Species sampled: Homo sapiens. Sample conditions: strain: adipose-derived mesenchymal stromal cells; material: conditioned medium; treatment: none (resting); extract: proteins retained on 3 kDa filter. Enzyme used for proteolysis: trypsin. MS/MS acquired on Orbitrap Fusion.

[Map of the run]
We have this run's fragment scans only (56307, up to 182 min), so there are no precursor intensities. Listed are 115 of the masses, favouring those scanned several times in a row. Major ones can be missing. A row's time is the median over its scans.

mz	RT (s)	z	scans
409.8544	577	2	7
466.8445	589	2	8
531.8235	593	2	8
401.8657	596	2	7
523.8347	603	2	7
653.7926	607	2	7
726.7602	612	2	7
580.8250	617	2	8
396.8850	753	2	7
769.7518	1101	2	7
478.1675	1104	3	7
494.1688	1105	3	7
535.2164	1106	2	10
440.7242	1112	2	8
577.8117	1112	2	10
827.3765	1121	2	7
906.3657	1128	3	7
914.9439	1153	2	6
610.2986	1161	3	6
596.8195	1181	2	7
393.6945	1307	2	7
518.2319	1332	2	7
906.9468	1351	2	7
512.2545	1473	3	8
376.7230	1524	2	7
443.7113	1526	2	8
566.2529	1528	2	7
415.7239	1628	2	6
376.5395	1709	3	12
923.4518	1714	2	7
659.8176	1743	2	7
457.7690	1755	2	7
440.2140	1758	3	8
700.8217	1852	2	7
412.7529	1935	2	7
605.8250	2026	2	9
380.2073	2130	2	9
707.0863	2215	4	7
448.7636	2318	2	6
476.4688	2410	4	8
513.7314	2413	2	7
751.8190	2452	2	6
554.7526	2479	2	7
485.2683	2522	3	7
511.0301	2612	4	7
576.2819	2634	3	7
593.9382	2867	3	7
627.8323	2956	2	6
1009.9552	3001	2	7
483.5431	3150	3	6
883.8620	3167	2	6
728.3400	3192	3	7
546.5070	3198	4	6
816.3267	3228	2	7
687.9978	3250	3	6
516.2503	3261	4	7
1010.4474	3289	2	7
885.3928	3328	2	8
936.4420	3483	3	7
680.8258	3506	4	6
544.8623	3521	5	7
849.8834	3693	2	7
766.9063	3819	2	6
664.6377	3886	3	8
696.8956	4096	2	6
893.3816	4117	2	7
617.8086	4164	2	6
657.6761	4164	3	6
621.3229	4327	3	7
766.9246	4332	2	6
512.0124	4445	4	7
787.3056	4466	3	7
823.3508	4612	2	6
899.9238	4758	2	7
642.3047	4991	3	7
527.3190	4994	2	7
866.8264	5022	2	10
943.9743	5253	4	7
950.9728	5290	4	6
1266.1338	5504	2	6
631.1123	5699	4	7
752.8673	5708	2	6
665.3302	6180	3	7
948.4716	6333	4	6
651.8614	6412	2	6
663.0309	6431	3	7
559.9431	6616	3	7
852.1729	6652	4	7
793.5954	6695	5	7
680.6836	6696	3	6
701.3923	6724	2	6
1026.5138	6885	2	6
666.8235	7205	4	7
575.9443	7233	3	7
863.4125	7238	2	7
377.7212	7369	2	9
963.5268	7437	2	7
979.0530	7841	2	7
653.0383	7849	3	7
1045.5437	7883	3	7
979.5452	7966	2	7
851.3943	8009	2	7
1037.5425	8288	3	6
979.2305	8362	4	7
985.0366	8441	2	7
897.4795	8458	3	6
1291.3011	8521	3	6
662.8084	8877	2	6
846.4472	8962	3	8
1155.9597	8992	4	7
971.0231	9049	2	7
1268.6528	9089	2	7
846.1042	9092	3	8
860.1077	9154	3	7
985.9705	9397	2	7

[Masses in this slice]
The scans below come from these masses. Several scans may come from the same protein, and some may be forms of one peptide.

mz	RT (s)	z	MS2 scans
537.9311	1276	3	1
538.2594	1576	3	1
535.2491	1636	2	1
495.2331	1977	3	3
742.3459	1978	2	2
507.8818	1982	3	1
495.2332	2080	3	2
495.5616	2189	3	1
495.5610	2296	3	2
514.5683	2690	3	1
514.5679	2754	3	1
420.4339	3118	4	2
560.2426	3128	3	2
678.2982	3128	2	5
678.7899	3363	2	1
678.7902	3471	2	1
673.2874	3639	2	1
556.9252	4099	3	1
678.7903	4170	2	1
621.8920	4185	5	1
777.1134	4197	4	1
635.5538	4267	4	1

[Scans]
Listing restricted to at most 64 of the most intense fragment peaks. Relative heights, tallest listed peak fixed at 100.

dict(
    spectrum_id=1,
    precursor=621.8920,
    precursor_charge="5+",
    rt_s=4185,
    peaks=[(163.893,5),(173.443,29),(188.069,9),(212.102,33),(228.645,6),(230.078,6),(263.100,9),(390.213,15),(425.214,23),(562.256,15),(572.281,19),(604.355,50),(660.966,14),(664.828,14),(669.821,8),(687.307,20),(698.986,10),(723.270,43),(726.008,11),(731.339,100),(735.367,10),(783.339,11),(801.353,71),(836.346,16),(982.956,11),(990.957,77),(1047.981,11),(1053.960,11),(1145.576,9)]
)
Ion assignments: [(390.213, "y3 +NTR"), (562.256, "y5 +GD"), (723.270, "y6 +C[Carboxymethyl]"), (836.346, "y7 +L"), (990.957, "y16 2+"), (660.966, "y16 3+"), (1047.981, "y17 2+ +N"), (698.986, "y17 3+"), (731.339, "y18 3+ +P"), (425.214, "b4"), (572.281, "b5 +F"), (687.307, "b6 +D"), (801.353, "b7 +N"), (783.339, "b7-H2O"), (212.102, "internal PN"), (230.078, "internal DN"), (263.100, "internal FD")]
Plausible peptides:
  HSTVFDNLPNPEDRKNYELLC[Carboxymethyl]GDNTR, 90%

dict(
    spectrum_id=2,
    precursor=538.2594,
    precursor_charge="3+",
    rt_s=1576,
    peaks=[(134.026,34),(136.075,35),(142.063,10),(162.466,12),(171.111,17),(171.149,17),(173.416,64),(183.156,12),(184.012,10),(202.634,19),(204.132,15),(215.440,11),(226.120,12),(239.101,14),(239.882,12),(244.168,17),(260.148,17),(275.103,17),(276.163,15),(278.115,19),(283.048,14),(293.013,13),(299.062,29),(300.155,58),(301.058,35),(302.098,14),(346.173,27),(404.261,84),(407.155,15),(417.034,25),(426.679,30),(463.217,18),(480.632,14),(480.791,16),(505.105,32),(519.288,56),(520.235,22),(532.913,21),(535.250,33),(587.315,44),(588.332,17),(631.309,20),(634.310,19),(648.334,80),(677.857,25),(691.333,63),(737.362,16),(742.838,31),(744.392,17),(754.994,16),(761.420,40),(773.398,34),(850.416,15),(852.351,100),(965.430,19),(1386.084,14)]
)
Ion assignments: [(404.261, "y3 +TRK"), (202.634, "y3 2+"), (519.288, "y4 +N[Deamidated]"), (260.148, "y4 2+"), (634.310, "y5 +D"), (691.333, "y6 +G"), (346.173, "y6 2+"), (852.351, "y7 +C[Carboxymethyl]"), (426.679, "y7 2+"), (965.430, "y8 +L"), (742.838, "y12 2+"), (535.250, "b4"), (648.334, "b5 +L"), (761.420, "b6 +L"), (226.120, "b2-NH3"), (631.309, "b5-NH3"), (744.392, "b6-NH3"), (278.115, "internal NY"), (407.155, "internal NYE"), (136.075, "imm Y")]
Plausible peptides:
  KNYELLC[Carboxymethyl]GDN[Deamidated]TRK, 99%

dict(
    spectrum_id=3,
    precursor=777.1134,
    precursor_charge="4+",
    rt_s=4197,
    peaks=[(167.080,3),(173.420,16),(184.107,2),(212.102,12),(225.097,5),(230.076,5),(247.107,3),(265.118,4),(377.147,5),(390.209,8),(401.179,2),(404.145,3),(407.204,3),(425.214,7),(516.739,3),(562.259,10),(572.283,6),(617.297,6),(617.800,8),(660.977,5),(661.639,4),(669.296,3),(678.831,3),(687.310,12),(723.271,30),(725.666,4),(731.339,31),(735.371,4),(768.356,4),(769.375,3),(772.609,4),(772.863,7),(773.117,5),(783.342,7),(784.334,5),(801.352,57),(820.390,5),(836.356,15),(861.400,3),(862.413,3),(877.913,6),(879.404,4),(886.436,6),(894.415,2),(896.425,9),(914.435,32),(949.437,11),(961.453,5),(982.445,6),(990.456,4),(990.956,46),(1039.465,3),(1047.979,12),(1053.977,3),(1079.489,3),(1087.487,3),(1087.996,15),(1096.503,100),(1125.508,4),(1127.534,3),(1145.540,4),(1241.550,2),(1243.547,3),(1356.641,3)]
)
The same neutral mass as scan 1, in a different charge state and at about the same time. Recurring here: scan 1's y3, y5, y6, y7, y16 2+, y16 3+, y17 2+ and y18 3+.
Ion assignments: [(390.209, "y3 +NTR"), (562.259, "y5 +GD"), (723.271, "y6 +C[Carboxymethyl]"), (836.356, "y7 +L"), (949.437, "y8 +L"), (1241.550, "y10 +YE"), (820.390, "y13 2+ +RKN"), (877.913, "y14 2+ +D"), (990.956, "y16 2+ +PE"), (660.977, "y16 3+"), (1047.979, "y17 2+ +N"), (1096.503, "y18 2+ +P"), (731.339, "y18 3+"), (894.415, "y22 3+"), (225.097, "b2 +HS"), (425.214, "b4 +TV"), (572.283, "b5 +F"), (687.310, "b6 +D"), (801.352, "b7 +N"), (401.179, "b7 2+"), (914.435, "b8 +L"), (982.445, "y16-NH3 2+"), (1039.465, "y17-NH3 2+"), (1087.996, "y18-NH3 2+"), (407.204, "b4-H2O"), (669.296, "b6-H2O"), (783.342, "b7-H2O"), (784.334, "b7-NH3"), (896.425, "b8-H2O"), (886.436, "a8"), (772.609, "precursor-H2O 4+"), (772.863, "precursor-NH3 4+"), (184.107, "internal PN-CO"), (212.102, "internal PN"), (230.076, "internal DN"), (377.147, "internal FDN"), (773.117, "precursor-NH3 4+ iso1")]
Plausible peptides:
  HSTVFDNLPNPEDRKNYELLC[Carboxymethyl]GDNTR, 99%

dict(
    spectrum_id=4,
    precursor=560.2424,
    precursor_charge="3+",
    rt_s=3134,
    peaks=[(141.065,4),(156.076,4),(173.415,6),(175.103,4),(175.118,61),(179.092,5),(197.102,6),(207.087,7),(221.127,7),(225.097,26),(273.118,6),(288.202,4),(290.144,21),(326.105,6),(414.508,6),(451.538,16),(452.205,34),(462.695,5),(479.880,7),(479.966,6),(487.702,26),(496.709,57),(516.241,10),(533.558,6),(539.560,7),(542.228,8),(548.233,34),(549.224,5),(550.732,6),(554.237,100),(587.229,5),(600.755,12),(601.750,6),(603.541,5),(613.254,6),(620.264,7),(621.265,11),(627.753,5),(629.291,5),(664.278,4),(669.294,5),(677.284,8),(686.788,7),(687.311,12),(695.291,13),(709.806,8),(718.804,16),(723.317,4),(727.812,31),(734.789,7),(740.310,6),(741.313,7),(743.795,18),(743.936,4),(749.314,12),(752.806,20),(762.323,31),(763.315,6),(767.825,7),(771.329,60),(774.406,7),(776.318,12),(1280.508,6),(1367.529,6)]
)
Ion assignments: [(175.118, "y1 +R"), (290.144, "y2 +D"), (496.709, "y8 2+"), (627.753, "y10 2+ +FD"), (677.284, "y11 2+ +V"), (727.812, "y12 2+ +T"), (771.329, "y13 2+ +S"), (225.097, "b2 +HS"), (687.311, "b6"), (695.291, "b12 2+"), (752.806, "b13 2+ +D"), (273.118, "y2-NH3"), (326.105, "y5-NH3 2+"), (487.702, "y8-H2O 2+"), (718.804, "y12-H2O 2+"), (762.323, "y13-H2O 2+"), (207.087, "b2-H2O"), (669.294, "b6-H2O"), (686.788, "b12-NH3 2+"), (743.795, "b13-H2O 2+"), (197.102, "a2"), (554.237, "precursor-H2O 3+")]
Plausible peptides:
  HSTVFDNLPNPEDR plus a calcium ion in place of two protons (+37.947 Da), site not determined, 90%

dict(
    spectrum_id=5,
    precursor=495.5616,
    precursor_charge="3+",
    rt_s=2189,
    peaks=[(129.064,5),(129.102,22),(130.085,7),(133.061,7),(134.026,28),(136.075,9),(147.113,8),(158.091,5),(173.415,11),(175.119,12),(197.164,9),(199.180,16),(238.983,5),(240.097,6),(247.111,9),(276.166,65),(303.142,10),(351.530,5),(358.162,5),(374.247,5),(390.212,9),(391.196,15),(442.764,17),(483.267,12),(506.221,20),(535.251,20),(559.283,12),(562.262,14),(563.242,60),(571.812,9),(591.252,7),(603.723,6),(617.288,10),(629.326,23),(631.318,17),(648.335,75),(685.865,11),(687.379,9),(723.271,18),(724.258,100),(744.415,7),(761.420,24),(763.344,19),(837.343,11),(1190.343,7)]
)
Against scan 2, the neutral mass is about 128.09 Da lighter. Recurring here: scan 2's b4, b5 and b6. Shifted by that mass: scan 2's y3 to 276.166 (y2 here), y4 to 391.196 (y3 here), y5 to 506.221 (y4 here), y6 to 563.242 (y5 here), y7 to 724.258 (y6 here).
Ion assignments: [(175.119, "y1 +R"), (276.166, "y2 +T"), (391.196, "y3 +N[Deamidated]"), (506.221, "y4 +D"), (563.242, "y5 +G"), (724.258, "y6 +C[Carboxymethyl]"), (837.343, "y7 +L"), (535.251, "b4"), (648.335, "b5 +L"), (761.420, "b6 +L"), (158.091, "y1-NH3"), (136.075, "imm Y")]
Plausible peptides:
  KNYELLC[Carboxymethyl]GDN[Deamidated]TR, 99%

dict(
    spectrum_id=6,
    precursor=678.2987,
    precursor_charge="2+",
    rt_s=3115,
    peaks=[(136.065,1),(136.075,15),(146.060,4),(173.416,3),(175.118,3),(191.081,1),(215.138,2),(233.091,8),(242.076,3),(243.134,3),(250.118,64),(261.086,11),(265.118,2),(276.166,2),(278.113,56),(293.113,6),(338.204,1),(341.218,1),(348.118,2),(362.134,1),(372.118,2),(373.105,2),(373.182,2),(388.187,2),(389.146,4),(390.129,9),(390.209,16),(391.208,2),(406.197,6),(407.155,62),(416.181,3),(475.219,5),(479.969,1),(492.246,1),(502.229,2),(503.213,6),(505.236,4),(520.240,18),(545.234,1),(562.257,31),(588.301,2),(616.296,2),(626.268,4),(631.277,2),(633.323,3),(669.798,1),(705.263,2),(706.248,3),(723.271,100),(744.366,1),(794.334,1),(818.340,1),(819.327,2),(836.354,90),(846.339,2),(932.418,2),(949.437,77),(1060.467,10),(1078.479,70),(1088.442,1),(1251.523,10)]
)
Relative to scan 1, this peptide measures about 1749.84 Da lighter. Recurring here: scan 1's y3, y5, y6 and y7.
Ion assignments: [(175.118, "y1 +R"), (276.166, "y2 +T"), (390.209, "y3 +N"), (505.236, "y4 +D"), (562.257, "y5 +G"), (723.271, "y6 +C[Carboxymethyl]"), (362.134, "y6 2+"), (836.354, "y7 +L"), (949.437, "y8 +L"), (475.219, "y8 2+"), (1078.479, "y9 +E"), (278.113, "b2 +NY"), (407.155, "b3 +E"), (520.240, "b4 +L"), (633.323, "b5 +L"), (794.334, "b6 +C[Carboxymethyl]"), (373.182, "y3-NH3"), (545.234, "y5-NH3"), (705.263, "y6-H2O"), (706.248, "y6-NH3"), (818.340, "y7-H2O"), (819.327, "y7-NH3"), (932.418, "y8-NH3"), (1060.467, "y9-H2O"), (261.086, "b2-NH3"), (389.146, "b3-H2O"), (390.129, "b3-NH3"), (502.229, "b4-H2O"), (503.213, "b4-NH3"), (616.296, "b5-NH3"), (250.118, "a2"), (492.246, "a4"), (215.138, "internal EL-CO"), (243.134, "internal EL"), (265.118, "internal YE-CO"), (293.113, "internal YE"), (388.187, "internal LLC[Carboxymethyl]"), (406.197, "internal YEL"), (136.075, "imm Y")]
Plausible peptides:
  NYELLC[Carboxymethyl]GDNTR, 99%

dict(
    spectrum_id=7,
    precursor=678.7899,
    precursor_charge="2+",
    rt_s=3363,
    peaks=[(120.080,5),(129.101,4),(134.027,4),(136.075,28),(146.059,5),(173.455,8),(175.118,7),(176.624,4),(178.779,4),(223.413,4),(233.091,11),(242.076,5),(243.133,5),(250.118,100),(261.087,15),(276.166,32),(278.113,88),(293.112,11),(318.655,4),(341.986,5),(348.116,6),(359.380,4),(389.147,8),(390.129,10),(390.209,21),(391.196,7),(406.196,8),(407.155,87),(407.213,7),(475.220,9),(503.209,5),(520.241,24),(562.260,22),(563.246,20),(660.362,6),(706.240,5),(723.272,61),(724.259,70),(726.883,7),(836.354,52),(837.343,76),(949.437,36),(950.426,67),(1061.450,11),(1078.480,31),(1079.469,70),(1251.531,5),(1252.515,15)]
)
Compared with scan 6, this peptide measures about 0.98 Da heavier. The peaks in common include scan 6's b2, b3, b4, y1 and y2. Shifted by that mass: scan 6's y3 to 391.196, y5 to 563.246, y6 to 724.259, y7 to 837.343, y8 to 950.426.
Ion assignments: [(175.118, "y1 +R"), (276.166, "y2 +T"), (391.196, "y3 +N[Deamidated]"), (563.246, "y5 +GD"), (724.259, "y6 +C[Carboxymethyl]"), (837.343, "y7 +L"), (950.426, "y8 +L"), (1079.469, "y9 +E"), (278.113, "b2 +NY"), (407.155, "b3 +E"), (520.241, "b4 +L"), (706.240, "y6-H2O"), (1061.450, "y9-H2O"), (261.087, "b2-NH3"), (389.147, "b3-H2O"), (390.129, "b3-NH3"), (503.209, "b4-NH3"), (250.118, "a2"), (243.133, "internal EL"), (293.112, "internal YE"), (406.196, "internal YEL"), (136.075, "imm Y")]
Plausible peptides:
  NYELLC[Carboxymethyl]GDN[Deamidated]TR, 80%
  none of these, 20%

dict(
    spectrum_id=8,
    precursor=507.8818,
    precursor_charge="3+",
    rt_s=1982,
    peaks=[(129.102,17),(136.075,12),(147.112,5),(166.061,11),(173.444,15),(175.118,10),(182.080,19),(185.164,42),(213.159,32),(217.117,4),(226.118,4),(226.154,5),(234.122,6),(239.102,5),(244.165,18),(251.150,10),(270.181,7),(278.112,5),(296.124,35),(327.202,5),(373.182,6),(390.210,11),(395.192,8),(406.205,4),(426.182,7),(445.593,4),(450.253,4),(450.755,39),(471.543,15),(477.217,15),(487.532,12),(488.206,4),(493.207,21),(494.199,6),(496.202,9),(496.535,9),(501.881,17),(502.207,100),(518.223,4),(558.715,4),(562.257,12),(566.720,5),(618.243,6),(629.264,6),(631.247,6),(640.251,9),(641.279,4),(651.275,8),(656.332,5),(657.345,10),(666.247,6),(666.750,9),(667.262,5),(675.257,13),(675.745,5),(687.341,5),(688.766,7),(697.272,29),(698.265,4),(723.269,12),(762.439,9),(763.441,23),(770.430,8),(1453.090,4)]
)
Compared with scan 6, this peptide measures about 166.04 Da heavier. Shared peaks include that scan's y1, y3, y5 and y6.
Ion assignments: [(175.118, "y1 +R"), (390.210, "y3 +NT"), (562.257, "y5 +GD"), (723.269, "y6 +C[Carboxymethyl]"), (558.715, "y9 2+ +E[Cation:Ca]LL"), (640.251, "y10 2+ +Y"), (697.272, "y11 2+ +N"), (406.205, "b3 +KNY"), (566.720, "b9 2+"), (373.182, "y3-NH3"), (488.206, "y4-NH3"), (631.247, "y10-H2O 2+"), (688.766, "y11-NH3 2+"), (226.118, "b2-NH3"), (501.881, "precursor-H2O 3+"), (502.207, "precursor-NH3 3+"), (136.075, "imm Y")]
Plausible peptides:
  KNYELLC[Carboxymethyl]GDNTR with a calcium ion in place of two protons (+37.947 Da); the site is not settled, 90%

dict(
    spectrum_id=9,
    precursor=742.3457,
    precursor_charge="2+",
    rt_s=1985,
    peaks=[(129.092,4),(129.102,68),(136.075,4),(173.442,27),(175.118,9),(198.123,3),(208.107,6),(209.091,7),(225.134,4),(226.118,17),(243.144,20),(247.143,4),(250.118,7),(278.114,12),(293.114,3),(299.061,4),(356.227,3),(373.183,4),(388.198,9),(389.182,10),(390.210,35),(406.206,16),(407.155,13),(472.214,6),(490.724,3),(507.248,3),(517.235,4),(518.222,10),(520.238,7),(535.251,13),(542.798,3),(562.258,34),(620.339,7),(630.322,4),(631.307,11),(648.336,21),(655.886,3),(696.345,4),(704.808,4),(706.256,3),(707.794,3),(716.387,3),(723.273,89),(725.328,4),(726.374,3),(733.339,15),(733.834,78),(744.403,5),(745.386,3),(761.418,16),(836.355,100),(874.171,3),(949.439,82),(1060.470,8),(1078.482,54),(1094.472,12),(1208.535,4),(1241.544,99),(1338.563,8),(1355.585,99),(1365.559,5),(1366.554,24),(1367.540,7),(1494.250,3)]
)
Compared with scan 5, the neutral mass is about 0.99 Da lighter. Shared peaks include that scan's b4, b5, b6 and y1. Moved by the same mass: scan 5's y3 to 390.210, y5 to 562.258, y6 to 723.273, y7 to 836.355.
Ion assignments: [(175.118, "y1 +R"), (390.210, "y3 +NT"), (562.258, "y5 +GD"), (723.273, "y6 +C[Carboxymethyl]"), (836.355, "y7 +L"), (949.439, "y8 +L"), (1078.482, "y9 +E"), (1241.544, "y10 +Y"), (1355.585, "y11 +N"), (243.144, "b2 +KN"), (406.206, "b3 +Y"), (535.251, "b4 +E"), (648.336, "b5 +L"), (761.418, "b6 +L"), (1094.472, "b9 +C[Carboxymethyl]GD"), (1208.535, "b10 +N"), (373.183, "y3-NH3"), (1060.470, "y9-H2O"), (1338.563, "y11-NH3"), (225.134, "b2-H2O"), (226.118, "b2-NH3"), (388.198, "b3-H2O"), (389.182, "b3-NH3"), (517.235, "b4-H2O"), (518.222, "b4-NH3"), (630.322, "b5-H2O"), (631.307, "b5-NH3"), (620.339, "a5"), (733.339, "precursor-H2O 2+"), (733.834, "precursor-NH3 2+"), (250.118, "internal NY-CO"), (278.114, "internal NY"), (293.114, "internal YE"), (407.155, "internal NYE"), (520.238, "internal NYEL"), (136.075, "imm Y")]
Plausible peptides:
  KNYELLC[Carboxymethyl]GDNTR, 99%

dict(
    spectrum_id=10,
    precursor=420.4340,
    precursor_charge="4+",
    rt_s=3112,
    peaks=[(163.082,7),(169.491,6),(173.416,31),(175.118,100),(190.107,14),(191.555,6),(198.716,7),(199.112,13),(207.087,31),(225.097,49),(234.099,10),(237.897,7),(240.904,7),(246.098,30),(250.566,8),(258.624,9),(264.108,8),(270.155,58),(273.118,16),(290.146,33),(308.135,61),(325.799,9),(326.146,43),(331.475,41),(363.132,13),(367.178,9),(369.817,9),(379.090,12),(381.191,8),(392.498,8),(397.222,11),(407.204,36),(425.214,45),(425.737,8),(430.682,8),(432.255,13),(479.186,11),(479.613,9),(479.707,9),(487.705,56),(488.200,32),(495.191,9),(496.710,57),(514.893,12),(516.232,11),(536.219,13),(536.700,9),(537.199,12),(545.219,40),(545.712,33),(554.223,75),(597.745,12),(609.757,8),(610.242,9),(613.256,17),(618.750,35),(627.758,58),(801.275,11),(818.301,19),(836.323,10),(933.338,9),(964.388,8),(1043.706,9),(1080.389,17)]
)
The same neutral mass as scan 4, at another charge and at about the same time. A modification may sit on another residue here, which would move the fragments between the two sites. The peaks in common include that scan's b2, y1, y2 and y10 2+.
Ion assignments: [(175.118, "y1 +R"), (290.146, "y2 +D"), (258.624, "y4 2+ +PE"), (554.223, "y9 2+"), (627.758, "y10 2+ +F"), (225.097, "b2 +HS"), (326.146, "b3 +T"), (425.214, "b4 +V"), (363.132, "b6 2+ +FD[Cation:Ca]"), (273.118, "y2-NH3"), (613.256, "y5-NH3"), (545.219, "y9-H2O 2+"), (545.712, "y9-NH3 2+"), (618.750, "y10-H2O 2+"), (207.087, "b2-H2O"), (308.135, "b3-H2O"), (407.204, "b4-H2O"), (397.222, "a4")]
Plausible peptides:
  HSTVFDNLPNPEDR with a calcium ion in place of two protons (+37.947 Da); the site is not settled, 90%

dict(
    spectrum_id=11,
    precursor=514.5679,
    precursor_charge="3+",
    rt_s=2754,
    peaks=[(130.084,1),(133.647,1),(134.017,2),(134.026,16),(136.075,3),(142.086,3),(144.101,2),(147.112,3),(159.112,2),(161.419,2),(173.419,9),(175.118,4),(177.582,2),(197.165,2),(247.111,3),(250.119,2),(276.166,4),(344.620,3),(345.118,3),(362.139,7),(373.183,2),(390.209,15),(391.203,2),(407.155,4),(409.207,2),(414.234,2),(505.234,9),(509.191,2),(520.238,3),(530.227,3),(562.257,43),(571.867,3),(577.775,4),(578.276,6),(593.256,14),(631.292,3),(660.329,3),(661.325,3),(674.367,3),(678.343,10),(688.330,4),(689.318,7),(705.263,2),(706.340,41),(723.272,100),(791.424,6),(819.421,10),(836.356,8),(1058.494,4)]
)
Compared with scan 9, the neutral mass is about 58.01 Da heavier. Recurring here: that scan's y1, y3, y5, y6 and y7. Shifted by that mass: that scan's b4 to 593.256, b5 to 706.340, b6 to 819.421.
Ion assignments: [(175.118, "y1 +R"), (276.166, "y2 +T"), (390.209, "y3 +N"), (505.234, "y4 +D"), (562.257, "y5 +G"), (723.272, "y6 +C[Carboxymethyl]"), (362.139, "y6 2+"), (836.356, "y7 +L"), (593.256, "b4"), (706.340, "b5 +L"), (819.421, "b6 +L"), (373.183, "y3-NH3"), (705.263, "y6-H2O"), (688.330, "b5-H2O"), (689.318, "b5-NH3"), (159.112, "a1"), (678.343, "a5"), (791.424, "a6"), (407.155, "internal NYE"), (520.238, "internal NYEL"), (136.075, "imm Y")]
Plausible peptides:
  K[Carboxymethyl]NYELLC[Carboxymethyl]GDNTR, 70%
  none of these, 30%

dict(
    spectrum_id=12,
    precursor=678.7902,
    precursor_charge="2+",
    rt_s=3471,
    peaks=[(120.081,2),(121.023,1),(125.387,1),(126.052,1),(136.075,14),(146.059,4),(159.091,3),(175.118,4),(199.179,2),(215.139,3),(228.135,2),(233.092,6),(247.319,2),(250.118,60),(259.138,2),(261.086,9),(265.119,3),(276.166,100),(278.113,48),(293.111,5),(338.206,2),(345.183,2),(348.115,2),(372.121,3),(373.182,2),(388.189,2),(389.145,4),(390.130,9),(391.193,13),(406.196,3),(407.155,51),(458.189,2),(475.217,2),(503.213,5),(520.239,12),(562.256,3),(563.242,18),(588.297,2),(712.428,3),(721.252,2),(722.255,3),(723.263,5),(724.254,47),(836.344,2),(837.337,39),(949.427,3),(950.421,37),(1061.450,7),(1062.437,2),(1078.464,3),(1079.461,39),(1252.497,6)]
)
Relative to scan 6, the neutral mass is about 0.98 Da heavier. The peaks in common include that scan's b2, b3, b4, y1 and y2. Moved by the same mass: scan 6's y3 to 391.193, y5 to 563.242, y6 to 724.254, y7 to 837.337, y8 to 950.421.
Ion assignments: [(175.118, "y1 +R"), (276.166, "y2 +T"), (391.193, "y3 +N[Deamidated]"), (563.242, "y5 +GD"), (724.254, "y6 +C[Carboxymethyl]"), (837.337, "y7 +L"), (950.421, "y8 +L"), (1079.461, "y9 +E"), (278.113, "b2 +NY"), (407.155, "b3 +E"), (520.239, "b4 +L"), (259.138, "y2-NH3"), (373.182, "y3-H2O"), (1061.450, "y9-H2O"), (1062.437, "y9-NH3"), (261.086, "b2-NH3"), (389.145, "b3-H2O"), (390.130, "b3-NH3"), (503.213, "b4-NH3"), (250.118, "a2"), (265.119, "internal YE-CO"), (293.111, "internal YE"), (388.189, "internal LLC[Carboxymethyl]"), (406.196, "internal YEL"), (136.075, "imm Y")]
Plausible peptides:
  NYELLC[Carboxymethyl]GDN[Deamidated]TR, 99%

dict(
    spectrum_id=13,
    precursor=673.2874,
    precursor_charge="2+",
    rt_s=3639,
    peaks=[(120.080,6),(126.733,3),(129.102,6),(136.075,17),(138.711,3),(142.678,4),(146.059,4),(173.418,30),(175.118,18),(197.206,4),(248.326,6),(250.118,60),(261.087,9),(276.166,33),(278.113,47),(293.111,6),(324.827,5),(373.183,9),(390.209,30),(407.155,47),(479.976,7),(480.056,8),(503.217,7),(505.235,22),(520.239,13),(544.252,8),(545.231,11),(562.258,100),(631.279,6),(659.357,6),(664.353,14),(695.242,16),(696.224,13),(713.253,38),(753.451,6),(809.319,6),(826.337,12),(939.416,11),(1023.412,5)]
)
Compared with scan 6, the neutral mass is about 10.02 Da lighter. Recurring here: scan 6's b2, b3, b4, y1, y2, y3, y4 and y5. Shifted by that mass: scan 6's y6 to 713.253, y7 to 826.337, y8 to 939.416.
Ion assignments: [(175.118, "y1 +R"), (276.166, "y2 +T"), (390.209, "y3 +N"), (505.235, "y4 +D"), (562.258, "y5 +G"), (713.253, "y6 +C[Trioxidation]"), (826.337, "y7 +L"), (939.416, "y8 +L"), (278.113, "b2 +NY"), (407.155, "b3 +E"), (520.239, "b4 +L"), (373.183, "y3-NH3"), (544.252, "y5-H2O"), (545.231, "y5-NH3"), (695.242, "y6-H2O"), (696.224, "y6-NH3"), (261.087, "b2-NH3"), (503.217, "b4-NH3"), (250.118, "a2"), (293.111, "internal YE"), (136.075, "imm Y")]
Plausible peptides:
  NYELLC[Trioxidation]GDNTR, 90%

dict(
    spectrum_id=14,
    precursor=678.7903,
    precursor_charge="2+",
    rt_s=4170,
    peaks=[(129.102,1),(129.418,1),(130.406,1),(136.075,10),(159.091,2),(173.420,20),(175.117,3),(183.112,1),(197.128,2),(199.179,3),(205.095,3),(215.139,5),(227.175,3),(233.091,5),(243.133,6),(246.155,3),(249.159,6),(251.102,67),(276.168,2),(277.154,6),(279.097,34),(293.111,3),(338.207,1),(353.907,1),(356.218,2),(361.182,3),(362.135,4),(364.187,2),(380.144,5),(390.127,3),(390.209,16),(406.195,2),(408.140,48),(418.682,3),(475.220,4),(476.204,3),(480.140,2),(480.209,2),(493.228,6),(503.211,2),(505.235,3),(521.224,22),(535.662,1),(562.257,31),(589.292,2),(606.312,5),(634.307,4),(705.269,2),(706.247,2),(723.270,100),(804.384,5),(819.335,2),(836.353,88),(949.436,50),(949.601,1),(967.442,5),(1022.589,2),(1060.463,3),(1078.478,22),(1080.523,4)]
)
Compared with scan 6, this peptide measures about 0.98 Da heavier. Recurring here: that scan's y4, y5, y6, y6 2+, y7, y8, y8 2+ and y9. Moved by the same mass: scan 6's b2 to 279.097, b3 to 408.140, b4 to 521.224, b5 to 634.307.
Ion assignments: [(175.117, "y1 +R"), (276.168, "y2 +T"), (390.209, "y3 +N"), (505.235, "y4 +D"), (562.257, "y5 +G"), (723.270, "y6 +C[Carboxymethyl]"), (362.135, "y6 2+"), (836.353, "y7 +L"), (418.682, "y7 2+"), (949.436, "y8 +L"), (475.220, "y8 2+"), (1078.478, "y9 +E"), (279.097, "b2 +N[Deamidated]Y"), (408.140, "b3 +E"), (521.224, "b4 +L"), (634.307, "b5 +L"), (705.269, "y6-H2O"), (706.247, "y6-NH3"), (819.335, "y7-NH3"), (1060.463, "y9-H2O"), (390.127, "b3-H2O"), (503.211, "b4-H2O"), (251.102, "a2"), (380.144, "a3"), (493.228, "a4"), (606.312, "a5"), (199.179, "internal LL-CO"), (215.139, "internal EL-CO"), (227.175, "internal LL"), (243.133, "internal EL"), (293.111, "internal YE"), (338.207, "internal ELL-H2O"), (356.218, "internal ELL"), (406.195, "internal YEL"), (136.075, "imm Y")]
Plausible peptides:
  N[Deamidated]YELLC[Carboxymethyl]GDNTR, 99%

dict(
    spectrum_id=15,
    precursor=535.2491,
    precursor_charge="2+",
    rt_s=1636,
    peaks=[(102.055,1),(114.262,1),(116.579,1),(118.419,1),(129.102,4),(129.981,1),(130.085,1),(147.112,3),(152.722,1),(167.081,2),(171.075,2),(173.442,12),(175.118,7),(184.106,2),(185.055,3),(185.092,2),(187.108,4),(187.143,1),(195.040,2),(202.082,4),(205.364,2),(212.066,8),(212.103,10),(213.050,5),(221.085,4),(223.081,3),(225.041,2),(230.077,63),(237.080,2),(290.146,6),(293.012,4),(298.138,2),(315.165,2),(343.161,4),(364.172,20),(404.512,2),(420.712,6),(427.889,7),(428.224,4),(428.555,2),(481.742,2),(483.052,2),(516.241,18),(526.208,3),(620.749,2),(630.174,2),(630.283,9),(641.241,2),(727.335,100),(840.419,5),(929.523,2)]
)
Ion assignments: [(175.118, "y1 +R"), (290.146, "y2 +D"), (516.241, "y4 +PE"), (630.283, "y5 +N"), (727.335, "y6 +P"), (364.172, "y6 2+"), (840.419, "y7 +L"), (420.712, "y7 2+"), (230.077, "b2 +DN"), (343.161, "b3 +L"), (212.066, "b2-H2O"), (213.050, "b2-NH3"), (202.082, "a2"), (315.165, "a3"), (184.106, "internal PN-CO"), (212.103, "internal PN"), (102.055, "imm E")]
Plausible peptides:
  DNLPNPEDR, 99%

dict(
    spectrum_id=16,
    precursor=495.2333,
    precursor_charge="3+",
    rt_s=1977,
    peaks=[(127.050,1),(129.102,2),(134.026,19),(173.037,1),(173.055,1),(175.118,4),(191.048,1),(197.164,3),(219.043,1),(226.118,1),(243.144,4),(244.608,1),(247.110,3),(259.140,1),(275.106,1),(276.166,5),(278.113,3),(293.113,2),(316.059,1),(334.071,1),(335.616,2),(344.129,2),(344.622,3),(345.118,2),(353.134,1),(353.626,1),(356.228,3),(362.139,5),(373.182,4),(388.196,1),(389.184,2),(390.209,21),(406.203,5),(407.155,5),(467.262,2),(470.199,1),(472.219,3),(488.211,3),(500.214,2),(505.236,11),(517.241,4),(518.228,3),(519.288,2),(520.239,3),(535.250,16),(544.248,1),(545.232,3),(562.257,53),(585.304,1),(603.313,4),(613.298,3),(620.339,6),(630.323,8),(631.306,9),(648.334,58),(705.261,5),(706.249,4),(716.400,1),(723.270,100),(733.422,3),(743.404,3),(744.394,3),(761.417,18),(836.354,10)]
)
Same neutral mass as scan 9, at another charge and at about the same time. Recurring here: scan 9's b4, b5, b6, y1, y3, y5, y6 and y7.
Ion assignments: [(175.118, "y1 +R"), (276.166, "y2 +T"), (390.209, "y3 +N"), (505.236, "y4 +D"), (562.257, "y5 +G"), (723.270, "y6 +C[Carboxymethyl]"), (362.139, "y6 2+"), (836.354, "y7 +L"), (243.144, "b2 +KN"), (406.203, "b3 +Y"), (535.250, "b4 +E"), (648.334, "b5 +L"), (761.417, "b6 +L"), (259.140, "y2-NH3"), (373.182, "y3-NH3"), (488.211, "y4-NH3"), (244.608, "y4-NH3 2+"), (544.248, "y5-H2O"), (545.232, "y5-NH3"), (705.261, "y6-H2O"), (706.249, "y6-NH3"), (353.134, "y6-H2O 2+"), (353.626, "y6-NH3 2+"), (226.118, "b2-NH3"), (388.196, "b3-H2O"), (389.184, "b3-NH3"), (517.241, "b4-H2O"), (518.228, "b4-NH3"), (630.323, "b5-H2O"), (631.306, "b5-NH3"), (743.404, "b6-H2O"), (744.394, "b6-NH3"), (620.339, "a5"), (733.422, "a6"), (173.055, "internal GD"), (191.048, "internal C[Carboxymethyl]G-CO"), (219.043, "internal C[Carboxymethyl]G"), (247.110, "internal LC[Carboxymethyl]-CO"), (275.106, "internal LC[Carboxymethyl]"), (278.113, "internal NY"), (293.113, "internal YE"), (334.071, "internal C[Carboxymethyl]GD"), (407.155, "internal NYE"), (520.239, "internal NYEL")]
Plausible peptides:
  KNYELLC[Carboxymethyl]GDNTR, 99%

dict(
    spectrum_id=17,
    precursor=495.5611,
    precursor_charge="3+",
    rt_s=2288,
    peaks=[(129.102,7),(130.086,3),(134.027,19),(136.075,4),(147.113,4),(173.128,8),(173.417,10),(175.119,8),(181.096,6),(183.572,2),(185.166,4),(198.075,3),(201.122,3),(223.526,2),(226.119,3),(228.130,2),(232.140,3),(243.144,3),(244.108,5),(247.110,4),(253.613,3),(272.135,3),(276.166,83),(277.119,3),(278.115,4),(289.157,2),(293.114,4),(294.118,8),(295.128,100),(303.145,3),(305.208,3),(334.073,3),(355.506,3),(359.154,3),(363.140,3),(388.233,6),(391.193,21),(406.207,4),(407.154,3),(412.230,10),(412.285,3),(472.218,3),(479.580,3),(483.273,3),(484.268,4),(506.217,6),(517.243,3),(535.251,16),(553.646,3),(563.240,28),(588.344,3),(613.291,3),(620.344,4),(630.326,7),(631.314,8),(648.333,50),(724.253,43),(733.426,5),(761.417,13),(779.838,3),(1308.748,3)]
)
The same precursor as scan 5, but 2 min later. Recurring here: scan 5's b5, b6, y1, y2, y3, y4, y5 and y6.
Ion assignments: [(175.119, "y1 +R"), (276.166, "y2 +T"), (391.193, "y3 +N[Deamidated]"), (506.217, "y4 +D"), (253.613, "y4 2+"), (563.240, "y5 +G"), (724.253, "y6 +C[Carboxymethyl]"), (243.144, "b2 +KN"), (406.207, "b3 +Y"), (535.251, "b4 +E"), (648.333, "b5 +L"), (761.417, "b6 +L"), (226.119, "b2-NH3"), (517.243, "b4-H2O"), (630.326, "b5-H2O"), (733.426, "a6"), (278.115, "internal NY"), (293.114, "internal YE"), (407.154, "internal NYE"), (136.075, "imm Y")]
Plausible peptides:
  KNYELLC[Carboxymethyl]GDN[Deamidated]TR, 99%

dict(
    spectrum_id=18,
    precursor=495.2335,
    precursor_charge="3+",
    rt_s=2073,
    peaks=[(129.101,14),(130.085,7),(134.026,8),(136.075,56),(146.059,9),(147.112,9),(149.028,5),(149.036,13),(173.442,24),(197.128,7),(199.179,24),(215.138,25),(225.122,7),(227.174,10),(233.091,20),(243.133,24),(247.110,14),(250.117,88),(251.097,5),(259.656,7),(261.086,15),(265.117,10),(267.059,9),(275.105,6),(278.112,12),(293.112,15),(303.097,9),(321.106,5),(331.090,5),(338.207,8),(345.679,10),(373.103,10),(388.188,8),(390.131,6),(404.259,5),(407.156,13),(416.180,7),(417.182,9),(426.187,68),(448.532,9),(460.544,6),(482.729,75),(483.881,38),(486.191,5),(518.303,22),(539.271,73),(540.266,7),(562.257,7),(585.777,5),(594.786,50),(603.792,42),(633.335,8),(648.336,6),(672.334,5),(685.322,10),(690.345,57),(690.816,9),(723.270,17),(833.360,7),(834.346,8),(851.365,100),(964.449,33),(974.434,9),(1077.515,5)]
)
Compared with scan 6, this peptide measures about 128.10 Da heavier. Shared peaks include that scan's b2 and b3. Shifted by that mass, divided by the ion's charge: that scan's y2 to 404.259 (y3 here), y3 to 518.303 (y4 here), y5 to 690.345 (y6 here), y6 2+ to 426.187 (y7 2+ here), y7 to 964.449 (y8 here).
Ion assignments: [(147.112, "y1 +K"), (404.259, "y3 +TR"), (518.303, "y4 +N"), (259.656, "y4 2+"), (690.345, "y6 +GD"), (345.679, "y6 2+"), (426.187, "y7 2+ +C[Carboxymethyl]"), (964.449, "y8 +L"), (482.729, "y8 2+"), (539.271, "y9 2+ +L"), (603.792, "y10 2+ +E"), (685.322, "y11 2+ +Y"), (278.112, "b2 +NY"), (407.156, "b3 +E"), (851.365, "b7"), (129.101, "y1-H2O"), (130.085, "y1-NH3"), (672.334, "y6-H2O"), (417.182, "y7-H2O 2+"), (594.786, "y10-H2O 2+"), (261.086, "b2-NH3"), (390.131, "b3-NH3"), (250.117, "a2"), (199.179, "internal LL-CO"), (215.138, "internal EL-CO"), (225.122, "internal EL-H2O"), (227.174, "internal LL"), (243.133, "internal EL"), (247.110, "internal LC[Carboxymethyl]-CO"), (265.117, "internal YE-CO"), (275.105, "internal LC[Carboxymethyl]"), (293.112, "internal YE"), (388.188, "internal LLC[Carboxymethyl]"), (136.075, "imm Y")]
Plausible peptides:
  NYELLC[Carboxymethyl]GDNTRK, 99%

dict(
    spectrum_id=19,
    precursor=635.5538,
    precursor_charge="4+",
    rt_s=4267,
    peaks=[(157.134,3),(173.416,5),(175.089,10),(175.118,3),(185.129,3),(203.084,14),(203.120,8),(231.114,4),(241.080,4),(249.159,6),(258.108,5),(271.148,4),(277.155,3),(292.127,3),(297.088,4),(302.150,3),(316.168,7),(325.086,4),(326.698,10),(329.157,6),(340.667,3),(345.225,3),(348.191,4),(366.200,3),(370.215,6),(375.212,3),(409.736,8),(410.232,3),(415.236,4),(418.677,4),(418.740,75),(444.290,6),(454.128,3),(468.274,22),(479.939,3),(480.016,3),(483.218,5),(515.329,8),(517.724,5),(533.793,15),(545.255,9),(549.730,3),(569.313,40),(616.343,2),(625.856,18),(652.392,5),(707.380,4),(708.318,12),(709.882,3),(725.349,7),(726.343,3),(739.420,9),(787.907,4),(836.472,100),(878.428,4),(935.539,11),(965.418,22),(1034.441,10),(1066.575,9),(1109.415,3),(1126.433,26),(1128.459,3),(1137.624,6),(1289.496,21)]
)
Ion assignments: [(175.118, "y1 +R"), (345.225, "y3 +VA"), (444.290, "y4 +V"), (515.329, "y5 +A"), (652.392, "y6 +H"), (326.698, "y6 2+"), (739.420, "y7 +S"), (370.215, "y7 2+"), (836.472, "y8 +P"), (418.740, "y8 2+"), (935.539, "y9 +V"), (468.274, "y9 2+"), (1066.575, "y10 +M"), (533.793, "y10 2+"), (1137.624, "y11 +A"), (569.313, "y11 2+"), (625.856, "y12 2+ +L"), (707.380, "y13 2+ +Y"), (545.255, "b5"), (708.318, "b6 +Y"), (965.418, "b8 +QE"), (483.218, "b8 2+"), (1126.433, "b9 +C[Carboxymethyl]"), (1289.496, "b10 +Y"), (409.736, "y8-H2O 2+"), (1109.415, "b9-NH3"), (157.134, "internal LA-CO"), (175.089, "internal AM-CO"), (185.129, "internal LA"), (203.084, "internal AM"), (203.120, "internal MV-CO"), (231.114, "internal MV"), (249.159, "internal YL-CO"), (258.108, "internal QE"), (277.155, "internal YL"), (292.127, "internal YQ"), (297.088, "internal C[Carboxymethyl]Y-CO"), (316.168, "internal LAM"), (325.086, "internal C[Carboxymethyl]Y"), (348.191, "internal YLA"), (415.236, "internal LAMV"), (454.128, "internal EC[Carboxymethyl]Y")]
Plausible peptides:
  KSVDDYQEC[Carboxymethyl]YLAMVPSHAVVAR, 99%

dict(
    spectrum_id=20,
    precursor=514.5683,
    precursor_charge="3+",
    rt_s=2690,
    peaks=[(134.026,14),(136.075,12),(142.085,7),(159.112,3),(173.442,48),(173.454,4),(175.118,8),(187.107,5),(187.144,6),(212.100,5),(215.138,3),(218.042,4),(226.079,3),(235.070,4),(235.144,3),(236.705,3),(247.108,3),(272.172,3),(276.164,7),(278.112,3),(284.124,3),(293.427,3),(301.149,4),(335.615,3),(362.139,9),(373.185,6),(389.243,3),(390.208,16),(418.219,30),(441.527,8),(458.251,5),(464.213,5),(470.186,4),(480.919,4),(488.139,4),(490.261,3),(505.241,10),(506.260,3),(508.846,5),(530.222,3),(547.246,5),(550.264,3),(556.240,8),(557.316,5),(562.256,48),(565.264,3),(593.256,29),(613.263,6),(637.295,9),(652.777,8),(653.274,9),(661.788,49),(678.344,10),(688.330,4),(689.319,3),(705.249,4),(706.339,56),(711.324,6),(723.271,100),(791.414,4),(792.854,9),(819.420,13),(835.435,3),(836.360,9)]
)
Compared with scan 16, this peptide measures about 58.01 Da heavier. The peaks in common include that scan's y1, y2, y3, y4, y5, y6, y6 2+ and y7. Shifted by that mass: scan 16's b2 to 301.149, b3 to 464.213, b4 to 593.256, b5 to 706.339, b6 to 819.420.
Ion assignments: [(175.118, "y1 +R"), (276.164, "y2 +T"), (390.208, "y3 +N"), (505.241, "y4 +D"), (562.256, "y5 +G"), (723.271, "y6 +C[Carboxymethyl]"), (362.139, "y6 2+"), (836.360, "y7 +L"), (301.149, "b2 +K[Carboxymethyl]N"), (464.213, "b3 +Y"), (593.256, "b4 +E"), (706.339, "b5 +L"), (819.420, "b6 +L"), (373.185, "y3-NH3"), (284.124, "b2-NH3"), (688.330, "b5-H2O"), (689.319, "b5-NH3"), (159.112, "a1"), (565.264, "a4"), (678.344, "a5"), (278.112, "internal NY"), (136.075, "imm Y")]
Plausible peptides:
  K[Carboxymethyl]NYELLC[Carboxymethyl]GDNTR, 75%
  none of these, 25%

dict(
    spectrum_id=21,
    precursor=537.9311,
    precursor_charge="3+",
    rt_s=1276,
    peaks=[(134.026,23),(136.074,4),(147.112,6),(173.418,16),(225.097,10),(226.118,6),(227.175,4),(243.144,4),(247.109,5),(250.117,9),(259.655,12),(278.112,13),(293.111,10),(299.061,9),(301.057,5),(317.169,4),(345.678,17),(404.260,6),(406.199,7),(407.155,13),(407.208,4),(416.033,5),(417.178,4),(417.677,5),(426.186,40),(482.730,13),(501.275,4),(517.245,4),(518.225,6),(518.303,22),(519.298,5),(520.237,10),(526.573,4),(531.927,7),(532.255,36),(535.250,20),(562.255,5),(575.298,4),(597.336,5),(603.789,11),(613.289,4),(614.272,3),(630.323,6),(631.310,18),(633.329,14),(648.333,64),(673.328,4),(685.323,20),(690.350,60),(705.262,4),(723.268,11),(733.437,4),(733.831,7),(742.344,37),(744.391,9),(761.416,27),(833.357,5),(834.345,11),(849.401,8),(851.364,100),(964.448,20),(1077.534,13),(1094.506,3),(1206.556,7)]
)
Against scan 2, the neutral mass is about 0.98 Da lighter. Recurring here: scan 2's b4, b5, b6 and y3. Moved by the same mass, divided by the ion's charge: that scan's y4 to 518.303, y4 2+ to 259.655, y5 to 633.329, y6 to 690.350, y6 2+ to 345.678.
Ion assignments: [(147.112, "y1 +K"), (404.260, "y3 +TR"), (518.303, "y4 +N"), (259.655, "y4 2+"), (633.329, "y5 +D"), (317.169, "y5 2+"), (690.350, "y6 +G"), (345.678, "y6 2+"), (851.364, "y7 +C[Carboxymethyl]"), (426.186, "y7 2+"), (964.448, "y8 +L"), (482.730, "y8 2+"), (1077.534, "y9 +L"), (603.789, "y10 2+ +E"), (685.323, "y11 2+ +Y"), (742.344, "y12 2+ +N"), (243.144, "b2 +KN"), (535.250, "b4 +YE"), (648.333, "b5 +L"), (761.416, "b6 +L"), (501.275, "y4-NH3"), (673.328, "y6-NH3"), (833.357, "y7-H2O"), (834.345, "y7-NH3"), (417.178, "y7-H2O 2+"), (417.677, "y7-NH3 2+"), (733.831, "y12-NH3 2+"), (226.118, "b2-NH3"), (518.225, "b4-NH3"), (630.323, "b5-H2O"), (631.310, "b5-NH3"), (744.391, "b6-NH3"), (531.927, "precursor-H2O 3+"), (532.255, "precursor-NH3 3+"), (227.175, "internal LL"), (250.117, "internal NY-CO"), (278.112, "internal NY"), (293.111, "internal YE"), (407.155, "internal NYE"), (520.237, "internal NYEL"), (136.074, "imm Y")]
Plausible peptides:
  KNYELLC[Carboxymethyl]GDNTRK, 99%

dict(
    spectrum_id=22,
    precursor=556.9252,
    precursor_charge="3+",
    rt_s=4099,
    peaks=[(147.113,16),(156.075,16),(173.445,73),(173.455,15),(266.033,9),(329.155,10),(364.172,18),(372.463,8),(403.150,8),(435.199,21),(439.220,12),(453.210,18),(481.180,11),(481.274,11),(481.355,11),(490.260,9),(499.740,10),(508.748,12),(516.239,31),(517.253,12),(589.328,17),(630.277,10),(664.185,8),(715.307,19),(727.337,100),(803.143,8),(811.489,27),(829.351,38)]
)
Ion assignments: [(516.239, "y4"), (630.277, "y5 +N"), (727.337, "y6 +P"), (364.172, "y6 2+"), (453.210, "b4"), (715.307, "b6 +FD"), (829.351, "b7 +N"), (435.199, "b4-H2O")]
Plausible peptides:
  HS[Formyl]TVFDNLPNPEDR, 15%
  HST[Formyl]VFDNLPNPEDR, 10%
  [Formyl]-HSTVFDNLPNPEDR, 10%
  none of these, 65%
Localization is not certain.

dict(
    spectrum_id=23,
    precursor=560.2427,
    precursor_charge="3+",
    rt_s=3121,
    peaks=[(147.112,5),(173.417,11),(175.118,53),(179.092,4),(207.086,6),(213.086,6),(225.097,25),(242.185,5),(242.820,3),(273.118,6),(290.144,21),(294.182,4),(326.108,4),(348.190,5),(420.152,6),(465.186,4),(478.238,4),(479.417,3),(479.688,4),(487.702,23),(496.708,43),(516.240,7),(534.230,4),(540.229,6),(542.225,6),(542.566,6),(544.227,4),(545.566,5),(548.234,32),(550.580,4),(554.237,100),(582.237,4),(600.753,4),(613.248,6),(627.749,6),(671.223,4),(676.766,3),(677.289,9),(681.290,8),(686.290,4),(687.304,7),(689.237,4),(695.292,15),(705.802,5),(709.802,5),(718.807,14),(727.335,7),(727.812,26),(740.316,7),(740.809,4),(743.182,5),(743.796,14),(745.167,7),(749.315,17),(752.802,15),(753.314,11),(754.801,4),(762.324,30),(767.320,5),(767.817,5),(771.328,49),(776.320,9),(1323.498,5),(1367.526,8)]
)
The same neutral mass and time as scan 10, whose b2, y2, y9 2+ and y10 2+ are here too. So this is probably the same peptide, though this scan can't settle it alone.
Ion assignments: none made
Plausible peptides: none found

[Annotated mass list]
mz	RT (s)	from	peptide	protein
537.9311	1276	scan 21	KNYELLC[Carboxymethyl]GDNTRK	TF of Bos taurus, a contaminant
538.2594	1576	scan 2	KNYELLC[Carboxymethyl]GDN[Deamidated]TRK	TF of Bos taurus, a contaminant
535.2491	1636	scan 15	DNLPNPEDR	TF of Bos taurus, a contaminant
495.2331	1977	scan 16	KNYELLC[Carboxymethyl]GDNTR	TF of Bos taurus, a contaminant
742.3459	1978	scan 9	KNYELLC[Carboxymethyl]GDNTR	TF of Bos taurus, a contaminant
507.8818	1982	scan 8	KNYELLC[Carboxymethyl]GDNTR with a calcium ion in place of two protons (+37.947 Da) (unlocalised)	TF of Bos taurus, a contaminant
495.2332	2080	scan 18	NYELLC[Carboxymethyl]GDNTRK	TF of Bos taurus, a contaminant
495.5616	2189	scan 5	KNYELLC[Carboxymethyl]GDN[Deamidated]TR	TF of Bos taurus, a contaminant
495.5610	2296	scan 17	KNYELLC[Carboxymethyl]GDN[Deamidated]TR	TF of Bos taurus, a contaminant
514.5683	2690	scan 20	K[Carboxymethyl]NYELLC[Carboxymethyl]GDNTR (uncertain)	TF of Bos taurus, a contaminant, if the peptide is right
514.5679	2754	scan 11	K[Carboxymethyl]NYELLC[Carboxymethyl]GDNTR (uncertain)	TF of Bos taurus, a contaminant, if the peptide is right
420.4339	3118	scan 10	HSTVFDNLPNPEDR with a calcium ion in place of two protons (+37.947 Da); the site is not settled	TF of Bos taurus, a contaminant
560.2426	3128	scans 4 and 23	HSTVFDNLPNPEDR with a calcium ion in place of two protons (+37.947 Da) (unlocalised)	TF of Bos taurus, a contaminant
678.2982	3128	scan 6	NYELLC[Carboxymethyl]GDNTR	TF of Bos taurus, a contaminant
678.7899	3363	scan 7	NYELLC[Carboxymethyl]GDN[Deamidated]TR (uncertain)	TF of Bos taurus, a contaminant, if the peptide is right
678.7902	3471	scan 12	NYELLC[Carboxymethyl]GDN[Deamidated]TR	TF of Bos taurus, a contaminant
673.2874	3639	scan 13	NYELLC[Trioxidation]GDNTR	TF of Bos taurus, a contaminant
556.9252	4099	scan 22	HS[Formyl]TVFDNLPNPEDR (only a guess)	TF of Bos taurus, a contaminant, if the peptide is right
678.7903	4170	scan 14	N[Deamidated]YELLC[Carboxymethyl]GDNTR	TF of Bos taurus, a contaminant
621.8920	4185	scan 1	HSTVFDNLPNPEDRKNYELLC[Carboxymethyl]GDNTR	TF of Bos taurus, a contaminant
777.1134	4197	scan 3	HSTVFDNLPNPEDRKNYELLC[Carboxymethyl]GDNTR	TF of Bos taurus, a contaminant
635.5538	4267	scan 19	KSVDDYQEC[Carboxymethyl]YLAMVPSHAVVAR	TF of Bos taurus, a contaminant

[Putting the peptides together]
- Scans 1, 2, 3, 4, 5, 6, 8, 9, 10, 12, 13, 14, 15, 16, 17, 18, 19 and 21: 8 peptides of Serotransferrin (TF, Q29443, Bos taurus), a common contaminant. These scans cover residues 230-277 of its 704 residues. Scans 7, 11, 20 and 22 may belong here too.